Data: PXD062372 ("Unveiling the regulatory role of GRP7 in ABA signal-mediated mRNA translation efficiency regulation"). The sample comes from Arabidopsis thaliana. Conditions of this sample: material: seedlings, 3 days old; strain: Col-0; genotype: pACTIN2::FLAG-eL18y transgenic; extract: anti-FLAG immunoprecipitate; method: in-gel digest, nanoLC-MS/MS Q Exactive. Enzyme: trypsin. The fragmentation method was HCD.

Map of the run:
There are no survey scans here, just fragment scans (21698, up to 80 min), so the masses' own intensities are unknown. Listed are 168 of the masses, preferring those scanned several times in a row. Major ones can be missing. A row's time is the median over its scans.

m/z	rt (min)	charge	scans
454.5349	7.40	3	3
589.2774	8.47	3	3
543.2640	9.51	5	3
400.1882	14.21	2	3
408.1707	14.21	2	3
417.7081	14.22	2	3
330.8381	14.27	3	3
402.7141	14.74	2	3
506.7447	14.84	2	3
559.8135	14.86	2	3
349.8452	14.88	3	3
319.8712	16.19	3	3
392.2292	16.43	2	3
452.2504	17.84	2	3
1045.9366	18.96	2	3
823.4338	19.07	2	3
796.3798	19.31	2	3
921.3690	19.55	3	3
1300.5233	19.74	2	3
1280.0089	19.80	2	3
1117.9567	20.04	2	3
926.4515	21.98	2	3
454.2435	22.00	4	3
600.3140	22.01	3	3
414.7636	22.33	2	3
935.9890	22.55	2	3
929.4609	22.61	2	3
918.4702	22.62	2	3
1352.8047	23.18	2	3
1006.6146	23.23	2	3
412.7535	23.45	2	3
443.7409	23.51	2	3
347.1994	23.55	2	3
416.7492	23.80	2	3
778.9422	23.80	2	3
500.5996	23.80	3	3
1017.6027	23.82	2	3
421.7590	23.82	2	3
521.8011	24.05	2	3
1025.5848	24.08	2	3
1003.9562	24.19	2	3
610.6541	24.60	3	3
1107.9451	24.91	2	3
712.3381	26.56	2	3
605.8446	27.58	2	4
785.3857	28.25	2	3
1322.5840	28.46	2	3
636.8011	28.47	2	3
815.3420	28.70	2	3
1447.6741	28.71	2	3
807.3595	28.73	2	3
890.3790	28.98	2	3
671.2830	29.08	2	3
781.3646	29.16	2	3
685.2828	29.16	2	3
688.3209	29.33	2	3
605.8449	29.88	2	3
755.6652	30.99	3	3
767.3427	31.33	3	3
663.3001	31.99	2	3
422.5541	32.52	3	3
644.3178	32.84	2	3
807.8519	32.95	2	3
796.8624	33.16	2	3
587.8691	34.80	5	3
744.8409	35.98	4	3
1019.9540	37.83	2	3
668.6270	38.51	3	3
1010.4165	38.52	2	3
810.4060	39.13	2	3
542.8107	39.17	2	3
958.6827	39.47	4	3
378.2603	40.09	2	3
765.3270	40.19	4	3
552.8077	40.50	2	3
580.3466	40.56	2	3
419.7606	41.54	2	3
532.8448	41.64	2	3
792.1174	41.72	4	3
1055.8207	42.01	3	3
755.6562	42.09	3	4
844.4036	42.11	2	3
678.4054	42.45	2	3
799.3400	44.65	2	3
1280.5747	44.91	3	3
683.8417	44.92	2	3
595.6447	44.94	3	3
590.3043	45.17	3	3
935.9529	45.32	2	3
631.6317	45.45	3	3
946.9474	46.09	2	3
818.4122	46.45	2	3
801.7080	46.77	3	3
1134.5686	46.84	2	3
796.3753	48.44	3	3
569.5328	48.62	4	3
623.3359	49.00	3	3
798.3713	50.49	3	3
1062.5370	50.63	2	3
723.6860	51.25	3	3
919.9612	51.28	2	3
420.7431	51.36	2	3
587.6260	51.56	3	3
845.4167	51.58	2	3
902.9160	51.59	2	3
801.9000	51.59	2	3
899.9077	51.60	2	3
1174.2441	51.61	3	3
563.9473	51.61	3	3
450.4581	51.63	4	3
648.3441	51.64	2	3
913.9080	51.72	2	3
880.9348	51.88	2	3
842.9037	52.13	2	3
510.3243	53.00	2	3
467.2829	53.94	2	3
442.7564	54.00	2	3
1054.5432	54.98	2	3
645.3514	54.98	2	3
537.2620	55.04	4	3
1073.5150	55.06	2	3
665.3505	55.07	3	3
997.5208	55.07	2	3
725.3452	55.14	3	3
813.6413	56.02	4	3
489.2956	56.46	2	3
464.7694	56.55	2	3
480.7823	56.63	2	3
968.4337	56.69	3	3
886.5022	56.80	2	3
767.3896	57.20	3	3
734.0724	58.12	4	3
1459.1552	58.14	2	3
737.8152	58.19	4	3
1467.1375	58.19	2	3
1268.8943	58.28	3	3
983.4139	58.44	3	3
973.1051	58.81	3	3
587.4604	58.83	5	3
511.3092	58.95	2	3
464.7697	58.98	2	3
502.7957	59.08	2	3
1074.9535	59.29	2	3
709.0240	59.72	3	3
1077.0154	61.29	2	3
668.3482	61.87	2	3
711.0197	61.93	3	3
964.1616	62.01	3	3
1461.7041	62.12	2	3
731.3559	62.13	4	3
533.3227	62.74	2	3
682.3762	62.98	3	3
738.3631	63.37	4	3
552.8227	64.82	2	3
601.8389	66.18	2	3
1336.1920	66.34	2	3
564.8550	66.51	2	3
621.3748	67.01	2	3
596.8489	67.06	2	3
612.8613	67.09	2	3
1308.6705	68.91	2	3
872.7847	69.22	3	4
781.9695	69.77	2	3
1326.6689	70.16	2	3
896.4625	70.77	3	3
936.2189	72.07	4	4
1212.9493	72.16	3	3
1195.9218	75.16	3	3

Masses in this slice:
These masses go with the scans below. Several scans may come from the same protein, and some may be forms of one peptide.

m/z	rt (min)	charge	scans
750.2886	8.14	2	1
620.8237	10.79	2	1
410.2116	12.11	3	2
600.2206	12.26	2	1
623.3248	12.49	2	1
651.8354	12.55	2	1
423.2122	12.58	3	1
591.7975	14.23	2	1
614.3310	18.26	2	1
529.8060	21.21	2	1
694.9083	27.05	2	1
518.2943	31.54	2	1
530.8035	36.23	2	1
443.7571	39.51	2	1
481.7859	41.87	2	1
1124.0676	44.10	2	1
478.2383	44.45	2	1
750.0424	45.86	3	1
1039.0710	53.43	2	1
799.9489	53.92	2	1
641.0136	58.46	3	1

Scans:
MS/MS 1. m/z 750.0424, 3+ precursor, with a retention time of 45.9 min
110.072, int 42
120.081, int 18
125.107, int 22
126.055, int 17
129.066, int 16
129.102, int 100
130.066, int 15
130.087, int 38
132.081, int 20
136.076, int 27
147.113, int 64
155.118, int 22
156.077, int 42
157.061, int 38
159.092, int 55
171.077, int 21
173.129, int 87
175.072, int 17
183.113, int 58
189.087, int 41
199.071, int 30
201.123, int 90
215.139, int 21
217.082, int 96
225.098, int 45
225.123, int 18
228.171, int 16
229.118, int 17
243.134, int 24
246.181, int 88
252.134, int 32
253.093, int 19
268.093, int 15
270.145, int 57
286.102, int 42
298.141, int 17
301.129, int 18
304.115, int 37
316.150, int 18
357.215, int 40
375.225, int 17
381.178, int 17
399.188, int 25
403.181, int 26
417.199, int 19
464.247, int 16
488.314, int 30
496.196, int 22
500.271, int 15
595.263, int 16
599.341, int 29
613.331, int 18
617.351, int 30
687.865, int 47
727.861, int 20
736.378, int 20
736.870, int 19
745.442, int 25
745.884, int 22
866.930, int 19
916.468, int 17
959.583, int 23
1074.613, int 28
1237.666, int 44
Annotation:
147.113  y1+
246.181  y2+
375.225  y3+
488.314  y4+
617.351  y5+
745.442  y6+
959.583  y8+
1074.613  y9+
1237.666  y10+
687.865  y11++
866.930  y14++
916.468  y15++
201.123  b2+
417.199  b4+
129.102  y1-H2O+
130.087  y1-NH3+
228.171  y2-H2O+
357.215  y3-H2O+
599.341  y5-H2O+
736.378  y12-H2O++
736.870  y12-NH3++
183.113  b2-H2O+
270.145  b3-H2O+
399.188  b4-H2O+
173.129  a2+
157.061  internal-SS-H2O
175.072  internal-SS
189.087  internal-SE-CO
199.071  internal-SE-H2O
215.139  internal-TI
217.082  internal-SE
225.098  internal-N(deam)H-CO
225.123  internal-EL-H2O
229.118  internal-EV
243.134  internal-EL
253.093  internal-N(deam)H
286.102  internal-SSE-H2O
298.141  internal-SEV-H2O
301.129  internal-HY
304.115  internal-SSE
316.150  internal-SEV
403.181  internal-SSEV
496.196  internal-GWN(deam)H
500.271  internal-KELE
110.072  imm(H)
136.076  imm(Y)
159.092  imm(W)
Possible sequences:
1. LSSEVGWN(deam)HYDTIKELEVK | 95%
From: Large ribosomal subunit protein uL13y (RPL13AB, Q9LRX8)

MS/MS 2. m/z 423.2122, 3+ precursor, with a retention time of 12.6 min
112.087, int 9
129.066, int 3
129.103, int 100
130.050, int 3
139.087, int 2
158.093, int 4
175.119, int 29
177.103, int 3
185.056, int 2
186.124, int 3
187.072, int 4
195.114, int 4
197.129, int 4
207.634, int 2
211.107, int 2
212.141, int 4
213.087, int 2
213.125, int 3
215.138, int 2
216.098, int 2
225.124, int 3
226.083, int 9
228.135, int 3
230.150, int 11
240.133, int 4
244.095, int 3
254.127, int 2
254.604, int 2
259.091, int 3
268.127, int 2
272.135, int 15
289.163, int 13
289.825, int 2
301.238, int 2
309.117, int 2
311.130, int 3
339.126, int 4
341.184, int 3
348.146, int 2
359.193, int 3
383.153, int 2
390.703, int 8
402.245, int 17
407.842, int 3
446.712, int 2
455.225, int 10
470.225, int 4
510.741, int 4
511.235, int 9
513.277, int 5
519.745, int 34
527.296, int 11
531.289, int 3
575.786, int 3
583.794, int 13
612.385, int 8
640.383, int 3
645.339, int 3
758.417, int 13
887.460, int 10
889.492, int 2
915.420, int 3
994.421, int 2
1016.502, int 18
Annotation:
175.119  y1+
289.163  y2+
402.245  y3+
531.289  y4+
645.339  y5+
758.417  y6+
455.225  y7++
519.745  y8++
583.794  y9++
230.150  b2+
359.193  b3+
158.093  y1-NH3+
272.135  y2-NH3+
513.277  y4-H2O+
446.712  y7-NH3++
510.741  y8-H2O++
511.235  y8-NH3++
212.141  b2-H2O+
213.125  b2-NH3+
341.184  b3-H2O+
216.098  internal-NE-CO
226.083  internal-NE-H2O
228.135  internal-IN
244.095  internal-NE
112.087  imm(R-NH3)
Possible sequences:
1. TKEEINELNR plus a sodium ion in place of a proton (+21.982 Da), site not determined | 90%

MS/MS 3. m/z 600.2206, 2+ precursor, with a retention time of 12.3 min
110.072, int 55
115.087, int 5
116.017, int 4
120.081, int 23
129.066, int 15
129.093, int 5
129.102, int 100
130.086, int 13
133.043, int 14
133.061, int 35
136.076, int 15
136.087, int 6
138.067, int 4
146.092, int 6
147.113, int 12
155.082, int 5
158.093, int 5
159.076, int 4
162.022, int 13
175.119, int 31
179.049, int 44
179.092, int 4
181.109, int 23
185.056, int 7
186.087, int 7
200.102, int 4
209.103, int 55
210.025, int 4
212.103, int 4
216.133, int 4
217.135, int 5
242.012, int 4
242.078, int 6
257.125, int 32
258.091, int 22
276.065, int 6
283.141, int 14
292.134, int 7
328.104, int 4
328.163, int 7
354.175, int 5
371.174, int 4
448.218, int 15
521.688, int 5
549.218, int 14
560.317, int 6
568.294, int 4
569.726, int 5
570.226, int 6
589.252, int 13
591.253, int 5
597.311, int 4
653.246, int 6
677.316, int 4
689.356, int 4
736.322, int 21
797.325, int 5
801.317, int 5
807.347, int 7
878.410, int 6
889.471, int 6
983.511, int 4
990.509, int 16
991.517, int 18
Annotation: no assignments
Possible sequences: no reliable match

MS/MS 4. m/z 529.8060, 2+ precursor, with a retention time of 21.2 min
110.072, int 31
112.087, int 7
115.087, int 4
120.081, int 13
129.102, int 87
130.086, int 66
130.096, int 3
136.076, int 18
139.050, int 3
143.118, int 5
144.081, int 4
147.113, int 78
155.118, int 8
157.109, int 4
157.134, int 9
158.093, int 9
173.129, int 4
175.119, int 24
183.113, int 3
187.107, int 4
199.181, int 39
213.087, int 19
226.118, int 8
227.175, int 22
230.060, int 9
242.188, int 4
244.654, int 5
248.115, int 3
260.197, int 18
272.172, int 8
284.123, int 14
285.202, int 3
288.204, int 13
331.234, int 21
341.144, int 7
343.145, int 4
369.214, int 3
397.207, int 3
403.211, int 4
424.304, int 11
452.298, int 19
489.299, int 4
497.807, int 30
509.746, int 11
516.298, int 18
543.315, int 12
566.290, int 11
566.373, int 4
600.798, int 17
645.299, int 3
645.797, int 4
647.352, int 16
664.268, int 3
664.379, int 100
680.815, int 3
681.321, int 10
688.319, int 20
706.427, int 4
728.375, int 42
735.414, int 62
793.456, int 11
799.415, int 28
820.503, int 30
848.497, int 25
Annotation:
147.113  y1+
260.197  y2+
331.234  y3+
543.315  y5+
403.211  b3+
516.298  b4+
728.375  b6+
799.415  b7+
129.102  y1-H2O+
130.086  y1-NH3+
242.188  y2-H2O+
452.298  b4-CH4SO+
664.379  b6-CH4SO+
735.414  b7-CH4SO+
848.497  b8-CH4SO+
497.807  prec-CH4SO++
284.123  internal-PDA
397.207  internal-IPDA
112.087  imm(R-NH3)
Possible sequences:
1. RM(ox)VIPDALK | 98%
From: Large ribosomal subunit protein uL13y (RPL13AB, Q9LRX8) (or a close relative)

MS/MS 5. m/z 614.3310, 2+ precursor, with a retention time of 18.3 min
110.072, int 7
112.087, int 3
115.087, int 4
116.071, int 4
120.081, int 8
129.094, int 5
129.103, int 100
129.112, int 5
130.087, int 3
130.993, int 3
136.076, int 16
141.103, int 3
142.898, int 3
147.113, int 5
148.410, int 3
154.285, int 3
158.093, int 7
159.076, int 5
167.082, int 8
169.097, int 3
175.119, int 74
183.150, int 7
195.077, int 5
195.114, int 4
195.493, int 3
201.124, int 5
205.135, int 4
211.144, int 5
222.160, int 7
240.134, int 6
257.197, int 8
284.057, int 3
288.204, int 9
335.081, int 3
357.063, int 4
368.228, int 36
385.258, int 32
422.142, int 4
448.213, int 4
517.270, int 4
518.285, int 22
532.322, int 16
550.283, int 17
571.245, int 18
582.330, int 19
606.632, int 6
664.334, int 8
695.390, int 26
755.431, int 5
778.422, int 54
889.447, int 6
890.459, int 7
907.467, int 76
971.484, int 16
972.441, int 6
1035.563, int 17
Annotation:
175.119  y1+
288.204  y2+
385.258  y3+
532.322  y4+
695.390  y5+
971.484  y7+
550.283  y8++
257.197  b2+
158.093  y1-NH3+
778.422  y6-CH4SO+
907.467  y7-CH4SO+
1035.563  y8-CH4SO+
518.285  y8-CH4SO++
368.228  b3-H2O+
582.330  prec-CH4SO++
112.087  imm(R-NH3)
120.081  imm(F)
129.112  imm(R)
136.076  imm(Y)
Possible sequences:
1. KKEM(ox)YFPIR | 99%
From: Large ribosomal subunit protein uL29z (RPL35A, Q9SF53) (or a close relative)

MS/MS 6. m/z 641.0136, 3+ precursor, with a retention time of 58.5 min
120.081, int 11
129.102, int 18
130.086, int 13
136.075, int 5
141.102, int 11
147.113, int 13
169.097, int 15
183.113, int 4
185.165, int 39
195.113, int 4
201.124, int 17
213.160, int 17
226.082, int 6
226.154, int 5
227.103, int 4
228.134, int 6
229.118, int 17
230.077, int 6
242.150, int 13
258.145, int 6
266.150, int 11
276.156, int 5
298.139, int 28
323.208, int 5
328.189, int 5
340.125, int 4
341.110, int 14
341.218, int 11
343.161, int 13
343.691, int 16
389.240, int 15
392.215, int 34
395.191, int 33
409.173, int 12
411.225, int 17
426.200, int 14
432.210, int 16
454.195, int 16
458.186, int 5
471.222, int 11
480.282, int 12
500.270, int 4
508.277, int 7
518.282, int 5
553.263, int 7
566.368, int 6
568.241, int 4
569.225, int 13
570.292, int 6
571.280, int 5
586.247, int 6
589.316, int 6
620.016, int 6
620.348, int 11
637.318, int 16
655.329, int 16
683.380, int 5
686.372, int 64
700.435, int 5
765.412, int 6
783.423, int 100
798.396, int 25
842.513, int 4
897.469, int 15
Annotation:
147.113  y1+
276.156  y2+
389.240  y3+
518.282  y4+
589.316  y5+
686.372  y6+
343.691  y6++
783.423  y7+
392.215  y7++
897.469  y8+
213.160  b2+
341.218  b3+
570.292  b5+
683.380  b6+
798.396  b7+
129.102  y1-H2O+
130.086  y1-NH3+
258.145  y2-H2O+
500.270  y4-H2O+
765.412  y7-H2O+
323.208  b3-H2O+
553.263  b5-NH3+
185.165  a2+
141.102  internal-PA-CO
169.097  internal-PA
195.113  internal-PP
201.124  internal-DI-CO
228.134  internal-LN
229.118  internal-DI
230.077  internal-ND
242.150  internal-LQ
266.150  internal-PPA
298.139  internal-PAE
343.161  internal-NDI
395.191  internal-PPAE
411.225  internal-PAEL
458.186  internal-NDID
471.222  internal-LQND
508.277  internal-PPAEL
637.318  internal-PPAELE
Possible sequences:
1. VLQNDIDLLNPPAELEK | 99%
From: Small ribosomal subunit protein eS27z (RPS27A, O64650) (or a close relative)

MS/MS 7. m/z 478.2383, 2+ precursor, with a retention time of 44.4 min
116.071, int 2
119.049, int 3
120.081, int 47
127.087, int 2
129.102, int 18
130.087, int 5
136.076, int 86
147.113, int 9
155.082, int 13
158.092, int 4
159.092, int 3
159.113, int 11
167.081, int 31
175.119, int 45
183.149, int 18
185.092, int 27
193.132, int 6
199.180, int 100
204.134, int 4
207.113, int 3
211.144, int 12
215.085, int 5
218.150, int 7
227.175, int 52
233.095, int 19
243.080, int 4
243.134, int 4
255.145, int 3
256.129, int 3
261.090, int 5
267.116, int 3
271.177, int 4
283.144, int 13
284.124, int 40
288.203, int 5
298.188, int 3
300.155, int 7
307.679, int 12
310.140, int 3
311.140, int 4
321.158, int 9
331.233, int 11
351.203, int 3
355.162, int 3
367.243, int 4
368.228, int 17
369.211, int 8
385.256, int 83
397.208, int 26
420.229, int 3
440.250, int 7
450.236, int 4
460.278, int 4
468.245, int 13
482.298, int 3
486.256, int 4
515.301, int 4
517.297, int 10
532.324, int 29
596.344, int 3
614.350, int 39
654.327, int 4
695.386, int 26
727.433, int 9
Relative to scan 5, this peptide measures about 272.19 Da lighter. The peaks in common include scan 5's y1+, y2+, y3+, y4+ and y5+.
Annotation:
175.119  y1+
288.203  y2+
385.256  y3+
532.324  y4+
695.386  y5+
261.090  b2+
158.092  y1-NH3+
271.177  y2-NH3+
367.243  y3-H2O+
368.228  y3-NH3+
515.301  y4-NH3+
243.080  b2-H2O+
233.095  a2+
120.081  imm(F)
136.076  imm(Y)
Possible sequences:
1. EMYFPIR | 98%
From: Large ribosomal subunit protein uL29z (RPL35A, Q9SF53) (or a close relative)

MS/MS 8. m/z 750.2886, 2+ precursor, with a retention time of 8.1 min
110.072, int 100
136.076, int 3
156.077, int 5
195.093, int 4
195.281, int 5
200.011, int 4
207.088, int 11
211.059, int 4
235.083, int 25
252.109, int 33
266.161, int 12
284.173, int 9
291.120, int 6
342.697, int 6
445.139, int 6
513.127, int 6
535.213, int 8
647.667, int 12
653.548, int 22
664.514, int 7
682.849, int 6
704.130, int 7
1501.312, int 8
Annotation: no assignments
Possible sequences: no peptide assigned

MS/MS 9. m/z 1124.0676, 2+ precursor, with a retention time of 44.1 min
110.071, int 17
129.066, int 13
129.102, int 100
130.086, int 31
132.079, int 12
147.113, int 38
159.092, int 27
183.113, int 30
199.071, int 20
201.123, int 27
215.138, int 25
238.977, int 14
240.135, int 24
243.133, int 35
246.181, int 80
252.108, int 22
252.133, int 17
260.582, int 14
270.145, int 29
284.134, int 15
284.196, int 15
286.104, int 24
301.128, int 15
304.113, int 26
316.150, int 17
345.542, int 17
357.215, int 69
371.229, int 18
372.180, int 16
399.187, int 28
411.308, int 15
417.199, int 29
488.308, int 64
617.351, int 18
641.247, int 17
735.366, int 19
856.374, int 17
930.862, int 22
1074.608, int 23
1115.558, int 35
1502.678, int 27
Compared with scan 1, this peptide measures about 0.98 Da lighter. Recurring here: that scan's b2+, b4+, y1+, y2+, y4+, y5+ and y9+.
Annotation:
147.113  y1+
246.181  y2+
488.308  y4+
617.351  y5+
1074.608  y9+
201.123  b2+
417.199  b4+
1502.678  b13+
129.102  y1-H2O+
130.086  y1-NH3+
357.215  y3-H2O+
183.113  b2-H2O+
270.145  b3-H2O+
399.187  b4-H2O+
856.374  b8-NH3+
1115.558  prec-NH3++
215.138  internal-TI
243.133  internal-EL
252.108  internal-NH
286.104  internal-SSE-H2O
301.128  internal-WN
304.113  internal-SSE
316.150  internal-SEV
371.229  internal-IKE
372.180  internal-ELE
110.071  imm(H)
159.092  imm(W)
Possible sequences:
1. LSSEVGWNHYDTIKELEVK | 90%
From: Large ribosomal subunit protein uL13y (RPL13AB, Q9LRX8)

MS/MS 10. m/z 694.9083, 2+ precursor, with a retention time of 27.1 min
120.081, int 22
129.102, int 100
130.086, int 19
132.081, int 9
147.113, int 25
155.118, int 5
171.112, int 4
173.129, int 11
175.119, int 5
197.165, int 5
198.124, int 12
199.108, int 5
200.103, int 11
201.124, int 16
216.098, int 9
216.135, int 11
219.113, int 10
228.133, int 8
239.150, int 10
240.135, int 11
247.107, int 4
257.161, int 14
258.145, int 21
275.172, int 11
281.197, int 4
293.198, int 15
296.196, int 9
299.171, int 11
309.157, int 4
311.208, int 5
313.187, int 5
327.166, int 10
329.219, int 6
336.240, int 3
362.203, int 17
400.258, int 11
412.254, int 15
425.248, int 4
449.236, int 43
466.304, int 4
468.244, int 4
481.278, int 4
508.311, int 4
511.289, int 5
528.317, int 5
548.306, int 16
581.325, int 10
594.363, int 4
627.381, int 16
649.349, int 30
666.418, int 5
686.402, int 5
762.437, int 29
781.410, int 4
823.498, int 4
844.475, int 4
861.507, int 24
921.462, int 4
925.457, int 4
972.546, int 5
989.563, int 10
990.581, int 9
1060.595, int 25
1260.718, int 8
Annotation:
147.113  y1+
275.172  y2+
362.203  y3+
449.236  y4+
548.306  y5+
649.349  y6+
762.437  y7+
861.507  y8+
989.563  y9+
1060.595  y10+
1260.718  y12+
216.135  b2+
329.219  b3+
400.258  b4+
528.317  b5+
627.381  b6+
129.102  y1-H2O+
130.086  y1-NH3+
257.161  y2-H2O+
258.145  y2-NH3+
844.475  y8-NH3+
972.546  y9-NH3+
198.124  b2-H2O+
199.108  b2-NH3+
311.208  b3-H2O+
511.289  b5-NH3+
823.498  b8-H2O+
412.254  b8-H2O++
686.402  prec-NH3++
173.129  internal-SI-CO
200.103  internal-AQ
201.124  internal-SI
216.098  internal-SQ
228.133  internal-QV
299.171  internal-AQV
313.187  internal-IAQ
Possible sequences:
1. KSIAQVLTVSSQK | 99%
From: Large ribosomal subunit protein uL29z (RPL35A, Q9SF53) (or a close relative)

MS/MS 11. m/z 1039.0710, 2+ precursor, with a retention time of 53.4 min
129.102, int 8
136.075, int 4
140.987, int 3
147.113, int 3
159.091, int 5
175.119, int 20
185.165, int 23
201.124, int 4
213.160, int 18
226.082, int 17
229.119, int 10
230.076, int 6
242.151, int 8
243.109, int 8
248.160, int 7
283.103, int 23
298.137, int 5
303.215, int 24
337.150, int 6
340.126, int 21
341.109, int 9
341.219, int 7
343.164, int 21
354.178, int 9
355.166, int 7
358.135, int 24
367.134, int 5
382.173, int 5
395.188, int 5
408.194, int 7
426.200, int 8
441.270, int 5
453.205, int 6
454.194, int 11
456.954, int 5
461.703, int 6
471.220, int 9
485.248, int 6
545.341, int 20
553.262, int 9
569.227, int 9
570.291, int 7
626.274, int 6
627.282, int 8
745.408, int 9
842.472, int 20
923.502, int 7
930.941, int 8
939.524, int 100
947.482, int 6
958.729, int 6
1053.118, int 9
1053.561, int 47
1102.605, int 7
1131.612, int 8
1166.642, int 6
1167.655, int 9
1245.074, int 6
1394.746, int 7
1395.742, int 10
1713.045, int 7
Relative to scan 6, the neutral mass is about 156.11 Da heavier. Shared peaks include that scan's b2+, b3+ and b5+. Moved by the same mass: that scan's y1+ to 303.215 (y2+ here), y3+ to 545.341 (y4+ here), y5+ to 745.408 (y6+ here), y6+ to 842.472 (y7+ here), y7+ to 939.524 (y8+ here).
Annotation:
175.119  y1+
303.215  y2+
545.341  y4+
745.408  y6+
842.472  y7+
939.524  y8+
1053.561  y9+
1166.642  y10+
1394.746  y12+
213.160  b2+
341.219  b3+
570.291  b5+
553.262  b5-NH3+
185.165  a2+
201.124  internal-DI-CO
229.119  internal-DI
230.076  internal-ND
242.151  internal-LQ
243.109  internal-QN
298.137  internal-PAE
343.164  internal-NDI
358.135  internal-QND
471.220  internal-LQND
1167.655  y10+ M+1
1395.742  y12+ M+1
Possible sequences:
1. VLQNDIDLLNPPAELEKR | 99%
From: Small ribosomal subunit protein eS27z (RPS27A, O64650) (or a close relative)

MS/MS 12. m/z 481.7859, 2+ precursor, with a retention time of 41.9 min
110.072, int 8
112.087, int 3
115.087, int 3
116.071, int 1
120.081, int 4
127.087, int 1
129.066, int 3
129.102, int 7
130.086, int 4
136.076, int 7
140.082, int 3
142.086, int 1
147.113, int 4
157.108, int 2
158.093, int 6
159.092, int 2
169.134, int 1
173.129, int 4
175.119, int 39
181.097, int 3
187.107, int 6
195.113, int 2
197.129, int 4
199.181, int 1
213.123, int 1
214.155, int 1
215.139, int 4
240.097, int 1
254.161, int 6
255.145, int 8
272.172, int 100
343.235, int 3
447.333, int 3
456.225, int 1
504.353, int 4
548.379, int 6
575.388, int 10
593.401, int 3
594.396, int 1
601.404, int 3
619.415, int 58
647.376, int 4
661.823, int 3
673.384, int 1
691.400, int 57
Annotation: no assignments
Possible sequences: unassigned

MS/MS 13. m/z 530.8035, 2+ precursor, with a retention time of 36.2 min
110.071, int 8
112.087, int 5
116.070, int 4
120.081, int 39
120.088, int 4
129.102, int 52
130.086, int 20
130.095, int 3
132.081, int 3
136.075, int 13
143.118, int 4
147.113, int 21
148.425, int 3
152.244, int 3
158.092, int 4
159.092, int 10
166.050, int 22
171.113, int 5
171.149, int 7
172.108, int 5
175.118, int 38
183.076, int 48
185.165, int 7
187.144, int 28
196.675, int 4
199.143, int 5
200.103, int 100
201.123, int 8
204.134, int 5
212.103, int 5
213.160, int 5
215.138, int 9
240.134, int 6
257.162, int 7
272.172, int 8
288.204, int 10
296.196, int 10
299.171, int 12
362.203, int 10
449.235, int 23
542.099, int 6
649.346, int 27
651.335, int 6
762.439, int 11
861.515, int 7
Relative to scan 10, this peptide measures about 328.21 Da lighter. Recurring here: that scan's y1+, y3+, y4+, y6+ and y7+. Moved by the same mass: that scan's b5+ to 200.103 (b2+ here), b6+ to 299.171 (b3+ here).
Annotation:
147.113  y1+
362.203  y3+
449.235  y4+
649.346  y6+
762.439  y7+
200.103  b2+
299.171  b3+
129.102  y1-H2O+
130.086  y1-NH3+
257.162  y2-H2O+
183.076  b2-NH3+
172.108  a2+
185.165  internal-VL-CO
187.144  internal-LT-CO
201.123  internal-TV
213.160  internal-VL
215.138  internal-LT
Possible sequences:
1. AQVLTVSSQK | 99%
From: Large ribosomal subunit protein uL29z (RPL35A, Q9SF53) (or a close relative)

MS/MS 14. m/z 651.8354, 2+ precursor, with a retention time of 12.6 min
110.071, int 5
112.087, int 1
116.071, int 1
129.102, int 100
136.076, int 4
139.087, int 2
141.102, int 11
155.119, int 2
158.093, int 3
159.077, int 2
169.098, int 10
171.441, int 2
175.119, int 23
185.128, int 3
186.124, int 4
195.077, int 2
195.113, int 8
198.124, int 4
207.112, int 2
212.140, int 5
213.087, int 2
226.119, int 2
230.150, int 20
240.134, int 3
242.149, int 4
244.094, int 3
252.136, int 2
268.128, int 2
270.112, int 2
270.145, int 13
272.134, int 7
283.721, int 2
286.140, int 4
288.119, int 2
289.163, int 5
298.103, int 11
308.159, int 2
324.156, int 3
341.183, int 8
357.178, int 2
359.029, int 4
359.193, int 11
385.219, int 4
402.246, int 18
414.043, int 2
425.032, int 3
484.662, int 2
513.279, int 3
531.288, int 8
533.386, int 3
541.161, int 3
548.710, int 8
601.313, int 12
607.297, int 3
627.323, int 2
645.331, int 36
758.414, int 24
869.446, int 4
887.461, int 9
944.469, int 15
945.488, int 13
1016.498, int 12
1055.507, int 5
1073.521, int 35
Compared with scan 2, the neutral mass is about 35.04 Da heavier. Recurring here: that scan's b2+, b3+, y1+, y2+, y3+, y4+, y5+ and y6+. Shifted by that mass, divided by the ion's charge: scan 2's y9++ to 601.313.
Annotation:
175.119  y1+
289.163  y2+
402.246  y3+
531.288  y4+
645.331  y5+
758.414  y6+
1073.521  y8+
601.313  y9++
230.150  b2+
359.193  b3+
158.093  y1-NH3+
272.134  y2-NH3+
385.219  y3-NH3+
513.279  y4-H2O+
627.323  y5-H2O+
1055.507  y8-H2O+
212.140  b2-H2O+
341.183  b3-H2O+
244.094  internal-NE
357.178  internal-INE
112.087  imm(R-NH3)
Possible sequences:
1. TKEE(cam)INELNR | 75%

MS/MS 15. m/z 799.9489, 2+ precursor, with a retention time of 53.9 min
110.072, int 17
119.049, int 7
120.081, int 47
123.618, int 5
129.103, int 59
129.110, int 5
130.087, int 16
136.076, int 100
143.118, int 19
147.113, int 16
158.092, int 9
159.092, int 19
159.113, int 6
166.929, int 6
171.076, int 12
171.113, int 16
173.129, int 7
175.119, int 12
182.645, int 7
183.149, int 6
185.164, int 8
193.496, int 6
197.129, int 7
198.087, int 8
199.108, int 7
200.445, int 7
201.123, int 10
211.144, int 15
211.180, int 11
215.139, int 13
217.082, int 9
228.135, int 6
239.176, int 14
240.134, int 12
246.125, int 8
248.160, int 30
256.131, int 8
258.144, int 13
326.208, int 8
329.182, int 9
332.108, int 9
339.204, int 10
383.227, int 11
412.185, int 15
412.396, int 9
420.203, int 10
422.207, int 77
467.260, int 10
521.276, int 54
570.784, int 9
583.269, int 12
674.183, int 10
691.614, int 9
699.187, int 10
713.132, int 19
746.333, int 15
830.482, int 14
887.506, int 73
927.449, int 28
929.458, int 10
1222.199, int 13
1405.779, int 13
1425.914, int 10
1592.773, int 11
Annotation:
147.113  y1+
248.160  y2+
422.207  y3+
521.276  y4+
830.482  y7+
887.506  y8+
171.113  b2+
258.144  b3+
129.103  y1-H2O+
130.087  y1-NH3+
240.134  b3-H2O+
467.260  b6-H2O+
143.118  a2+
228.135  internal-GLG
329.182  internal-ASGL
Possible sequences:
1. VASGLGNLGPLVVC(pam)TK | 90%
From: 60S ribosomal export protein NMD3 (AT9943_LOCUS6298, A0A7G2EB84)

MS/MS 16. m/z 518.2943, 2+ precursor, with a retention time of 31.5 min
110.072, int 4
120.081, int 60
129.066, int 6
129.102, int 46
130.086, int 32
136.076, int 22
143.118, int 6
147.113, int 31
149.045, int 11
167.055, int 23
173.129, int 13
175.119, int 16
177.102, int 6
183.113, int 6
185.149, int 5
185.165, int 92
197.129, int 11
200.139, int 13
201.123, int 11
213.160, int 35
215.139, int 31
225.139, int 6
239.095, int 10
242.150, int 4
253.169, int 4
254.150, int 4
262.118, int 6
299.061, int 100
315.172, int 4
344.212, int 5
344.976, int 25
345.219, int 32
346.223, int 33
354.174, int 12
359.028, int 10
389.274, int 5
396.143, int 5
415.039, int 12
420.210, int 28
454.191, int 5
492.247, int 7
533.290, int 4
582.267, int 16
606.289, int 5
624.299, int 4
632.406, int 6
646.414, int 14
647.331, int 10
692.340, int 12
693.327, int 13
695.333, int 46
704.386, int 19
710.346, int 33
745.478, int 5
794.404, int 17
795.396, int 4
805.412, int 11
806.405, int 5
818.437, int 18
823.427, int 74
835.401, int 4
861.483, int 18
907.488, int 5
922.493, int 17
Annotation:
147.113  y1+
710.346  y6+
823.427  y7+
922.493  y8+
213.160  b2+
704.386  b6+
818.437  b7+
129.102  y1-H2O+
130.086  y1-NH3+
200.139  y2-H2O+
201.123  y2-NH3+
692.340  y6-H2O+
693.327  y6-NH3+
805.412  y7-H2O+
806.405  y7-NH3+
185.165  a2+
Possible sequences:
1. LVLQIDNAK and a sodium ion in place of a proton (+21.982 Da), position not fixed by the fragments | 90%

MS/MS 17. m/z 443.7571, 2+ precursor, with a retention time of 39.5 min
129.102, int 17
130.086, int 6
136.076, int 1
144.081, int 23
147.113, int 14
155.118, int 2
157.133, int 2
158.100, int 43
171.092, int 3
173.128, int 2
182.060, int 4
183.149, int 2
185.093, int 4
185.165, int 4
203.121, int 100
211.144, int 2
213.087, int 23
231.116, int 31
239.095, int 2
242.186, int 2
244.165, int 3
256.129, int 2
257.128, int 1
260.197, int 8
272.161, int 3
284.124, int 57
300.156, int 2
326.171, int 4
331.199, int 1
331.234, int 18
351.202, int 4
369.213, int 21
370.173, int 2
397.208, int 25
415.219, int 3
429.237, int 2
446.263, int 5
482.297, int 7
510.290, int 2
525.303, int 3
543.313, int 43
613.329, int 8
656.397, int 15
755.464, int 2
Compared with scan 4, the neutral mass is about 172.10 Da lighter. Recurring here: scan 4's y1+, y2+, y3+ and y5+. Shifted by that mass: scan 4's b3+ to 231.116 (b2+ here).
Annotation:
147.113  y1+
260.197  y2+
331.234  y3+
446.263  y4+
543.313  y5+
272.161  y5++
656.397  y6+
755.464  y7+
231.116  b2+
129.102  y1-H2O+
130.086  y1-NH3+
242.186  y2-H2O+
429.237  y4-NH3+
525.303  y5-H2O+
203.121  a2+
183.149  internal-IP-CO
185.093  internal-PD-CO
211.144  internal-IP
213.087  internal-PD
284.124  internal-PDA
300.156  internal-DAL
326.171  internal-IPD
397.208  internal-IPDA
Possible sequences:
1. MVIPDALK | 99%
From: Large ribosomal subunit protein uL13y (RPL13AB, Q9LRX8) (or a close relative)

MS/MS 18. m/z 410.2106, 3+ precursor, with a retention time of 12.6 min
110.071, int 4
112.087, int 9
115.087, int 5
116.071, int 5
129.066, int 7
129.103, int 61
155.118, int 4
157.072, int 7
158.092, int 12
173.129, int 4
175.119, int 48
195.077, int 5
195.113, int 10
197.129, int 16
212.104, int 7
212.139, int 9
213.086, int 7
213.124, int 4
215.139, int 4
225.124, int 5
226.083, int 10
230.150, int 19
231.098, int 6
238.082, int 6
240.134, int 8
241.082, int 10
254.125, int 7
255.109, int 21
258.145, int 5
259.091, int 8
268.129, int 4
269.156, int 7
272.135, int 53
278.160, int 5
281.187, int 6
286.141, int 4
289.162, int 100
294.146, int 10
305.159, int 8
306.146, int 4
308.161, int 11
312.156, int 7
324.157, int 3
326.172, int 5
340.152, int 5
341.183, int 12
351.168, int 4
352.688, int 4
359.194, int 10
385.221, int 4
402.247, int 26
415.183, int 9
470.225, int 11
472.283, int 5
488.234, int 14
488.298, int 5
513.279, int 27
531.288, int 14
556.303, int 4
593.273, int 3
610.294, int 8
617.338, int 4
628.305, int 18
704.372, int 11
Compared with scan 2, the neutral mass is about 39.00 Da lighter. Recurring here: scan 2's b2+, b3+, y1+, y2+, y3+ and y4+.
Annotation:
175.119  y1+
289.162  y2+
402.247  y3+
531.288  y4+
628.305  y5+
230.150  b2+
359.194  b3+
488.234  b4+
158.092  y1-NH3+
272.135  y2-NH3+
385.221  y3-NH3+
513.279  y4-H2O+
610.294  y5-H2O+
306.146  y5-NH3++
212.139  b2-H2O+
213.124  b2-NH3+
341.183  b3-H2O+
470.225  b4-H2O+
231.098  internal-EE-CO
240.134  internal-KE-H2O
241.082  internal-EE-H2O
258.145  internal-KE
259.091  internal-EE
340.152  internal-EIN(-nh3)
112.087  imm(R-NH3)
Possible sequences:
1. TKEEIN(-nh3)ELNR | 75%

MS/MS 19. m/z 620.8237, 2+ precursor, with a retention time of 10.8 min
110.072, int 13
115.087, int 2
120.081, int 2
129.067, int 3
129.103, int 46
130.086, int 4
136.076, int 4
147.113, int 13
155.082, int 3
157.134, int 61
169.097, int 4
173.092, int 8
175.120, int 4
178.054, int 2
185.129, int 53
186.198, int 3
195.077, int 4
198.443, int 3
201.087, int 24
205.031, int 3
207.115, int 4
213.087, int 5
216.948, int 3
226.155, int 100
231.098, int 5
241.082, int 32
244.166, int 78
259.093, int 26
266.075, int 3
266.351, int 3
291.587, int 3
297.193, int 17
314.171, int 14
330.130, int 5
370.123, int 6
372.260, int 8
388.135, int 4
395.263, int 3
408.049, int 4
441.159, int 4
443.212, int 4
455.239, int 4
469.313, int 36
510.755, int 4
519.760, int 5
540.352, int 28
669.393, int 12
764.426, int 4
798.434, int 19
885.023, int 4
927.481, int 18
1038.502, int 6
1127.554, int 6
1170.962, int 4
Annotation:
147.113  y1+
244.166  y2+
372.260  y3+
469.313  y4+
540.352  y5+
669.393  y6+
798.434  y7+
927.481  y8+
1127.554  y10+
185.129  b2+
314.171  b3+
443.212  b4+
129.103  y1-H2O+
130.086  y1-NH3+
226.155  y2-H2O+
455.239  y8-H2O++
1038.502  y9-H2O+
519.760  y9-H2O++
157.134  a2+
169.097  internal-AP
173.092  internal-AE-CO
201.087  internal-AE
231.098  internal-EE-CO
241.082  internal-EE-H2O
259.093  internal-EE
297.193  internal-APK
330.130  internal-AEE
370.123  internal-EEE-H2O
388.135  internal-EEE
Possible sequences:
1. LAEEEEAPKPK | 99%
From: Probable elongation factor 1-gamma 1 (At1g09640, O04487)

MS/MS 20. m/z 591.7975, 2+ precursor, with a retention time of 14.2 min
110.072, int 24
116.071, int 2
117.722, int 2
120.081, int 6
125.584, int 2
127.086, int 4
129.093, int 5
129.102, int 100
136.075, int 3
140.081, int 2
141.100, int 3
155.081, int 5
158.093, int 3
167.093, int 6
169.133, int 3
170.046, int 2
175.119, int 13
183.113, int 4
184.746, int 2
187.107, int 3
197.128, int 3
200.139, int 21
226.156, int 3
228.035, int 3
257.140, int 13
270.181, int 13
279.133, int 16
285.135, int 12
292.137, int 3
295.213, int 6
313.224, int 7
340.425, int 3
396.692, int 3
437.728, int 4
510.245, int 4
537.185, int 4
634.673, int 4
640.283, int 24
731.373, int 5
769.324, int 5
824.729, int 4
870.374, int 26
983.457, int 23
Annotation:
175.119  y1+
640.283  y5+
769.324  y6+
870.374  y7+
983.457  y8+
200.139  b2+
313.224  b3+
158.093  y1-NH3+
183.113  b2-NH3+
295.213  b3-H2O+
120.081  imm(F)
Possible sequences:
1. AKLTEGC(pam)SFR | 70%
From: Small ribosomal subunit protein eS27z (RPS27A, O64650) (or a close relative), if the peptide is right

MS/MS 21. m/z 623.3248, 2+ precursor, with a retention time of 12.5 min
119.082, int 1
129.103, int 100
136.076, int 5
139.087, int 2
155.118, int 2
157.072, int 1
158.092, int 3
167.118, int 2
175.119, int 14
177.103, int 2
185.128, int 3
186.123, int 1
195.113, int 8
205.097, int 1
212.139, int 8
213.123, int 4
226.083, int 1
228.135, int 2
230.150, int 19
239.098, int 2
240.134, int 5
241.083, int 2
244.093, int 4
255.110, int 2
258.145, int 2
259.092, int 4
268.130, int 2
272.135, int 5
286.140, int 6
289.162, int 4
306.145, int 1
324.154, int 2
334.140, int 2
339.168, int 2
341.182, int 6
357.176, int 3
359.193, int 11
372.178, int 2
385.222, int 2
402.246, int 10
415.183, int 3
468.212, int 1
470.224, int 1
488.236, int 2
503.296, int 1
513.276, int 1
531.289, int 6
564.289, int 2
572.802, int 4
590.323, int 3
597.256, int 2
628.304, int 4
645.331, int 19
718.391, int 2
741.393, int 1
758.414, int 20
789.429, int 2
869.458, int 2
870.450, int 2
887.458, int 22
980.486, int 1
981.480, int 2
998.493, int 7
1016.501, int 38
Against scan 2, this peptide measures about 21.98 Da lighter. Shared peaks include that scan's b2+, b3+, y1+, y2+, y3+, y4+, y5+ and y6+. Shifted by that mass, divided by the ion's charge: that scan's y9++ to 572.802.
Annotation:
175.119  y1+
289.162  y2+
402.246  y3+
531.289  y4+
645.331  y5+
758.414  y6+
887.458  y7+
1016.501  y8+
572.802  y9++
230.150  b2+
359.193  b3+
488.236  b4+
158.092  y1-NH3+
272.135  y2-NH3+
385.222  y3-NH3+
513.276  y4-H2O+
628.304  y5-NH3+
741.393  y6-NH3+
998.493  y8-H2O+
564.289  y9-NH3++
212.139  b2-H2O+
213.123  b2-NH3+
341.182  b3-H2O+
470.224  b4-H2O+
226.083  internal-NE-H2O
228.135  internal-IN
240.134  internal-KE-H2O
241.083  internal-EE-H2O
244.093  internal-NE
258.145  internal-KE
259.092  internal-EE
339.168  internal-EIN-H2O
357.176  internal-EIN
372.178  internal-EEI
Possible sequences:
1. TKEEINELNR | 99%

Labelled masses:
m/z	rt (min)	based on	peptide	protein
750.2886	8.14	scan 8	unlabelled	-
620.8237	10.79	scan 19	LAEEEEAPKPK	At1g09640
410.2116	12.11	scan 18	TKEEIN(-nh3)ELNR (uncertain)	-
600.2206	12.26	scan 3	unlabelled	-
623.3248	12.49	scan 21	TKEEINELNR	-
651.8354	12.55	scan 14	TKEE(cam)INELNR (uncertain)	-
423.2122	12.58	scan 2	TKEEINELNR + a sodium ion in place of a proton (+21.982 Da) (site open)	-
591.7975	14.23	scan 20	AKLTEGC(pam)SFR (uncertain)	RPS27A (or a close relative), if the peptide is right
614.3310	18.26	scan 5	KKEM(ox)YFPIR	RPL35A (or a close relative)
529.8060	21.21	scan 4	RM(ox)VIPDALK	RPL13AB (or a close relative)
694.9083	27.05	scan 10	KSIAQVLTVSSQK	RPL35A (or a close relative)
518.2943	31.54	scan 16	LVLQIDNAK, carrying a sodium ion in place of a proton (+21.982 Da) at an undetermined site	-
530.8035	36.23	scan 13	AQVLTVSSQK	RPL35A (or a close relative)
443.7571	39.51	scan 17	MVIPDALK	RPL13AB (or a close relative)
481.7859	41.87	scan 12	unlabelled	-
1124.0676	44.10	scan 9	LSSEVGWNHYDTIKELEVK	RPL13AB
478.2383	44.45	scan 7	EMYFPIR	RPL35A (or a close relative)
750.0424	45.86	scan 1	LSSEVGWN(deam)HYDTIKELEVK	RPL13AB
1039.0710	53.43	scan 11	VLQNDIDLLNPPAELEKR	RPS27A (or a close relative)
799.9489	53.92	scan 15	VASGLGNLGPLVVC(pam)TK	60S ribosomal export protein NMD3 (A0A7G2EB84)
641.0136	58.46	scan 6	VLQNDIDLLNPPAELEK	RPS27A (or a close relative)

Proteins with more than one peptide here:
- Scans 1, 4, 9 and 17: 3 peptides of Large ribosomal subunit protein uL13y (RPL13AB, Q9LRX8). These scans cover residues 122-130 and 146-164 of its 206 residues. 2 of the peptides could also come from a close relative.
- Scans 5, 7, 10 and 13: 4 peptides of Large ribosomal subunit protein uL29z (RPL35A, Q9SF53). These scans cover residues 52-64 and 109-117 of its 123 residues. Each could also come from a close relative.
- Scans 6 and 11: 2 peptides of Small ribosomal subunit protein eS27z (RPS27A, O64650). These scans cover residues 2-19 of its 84 residues. Each could also come from a close relative. Scan 20 may belong here too.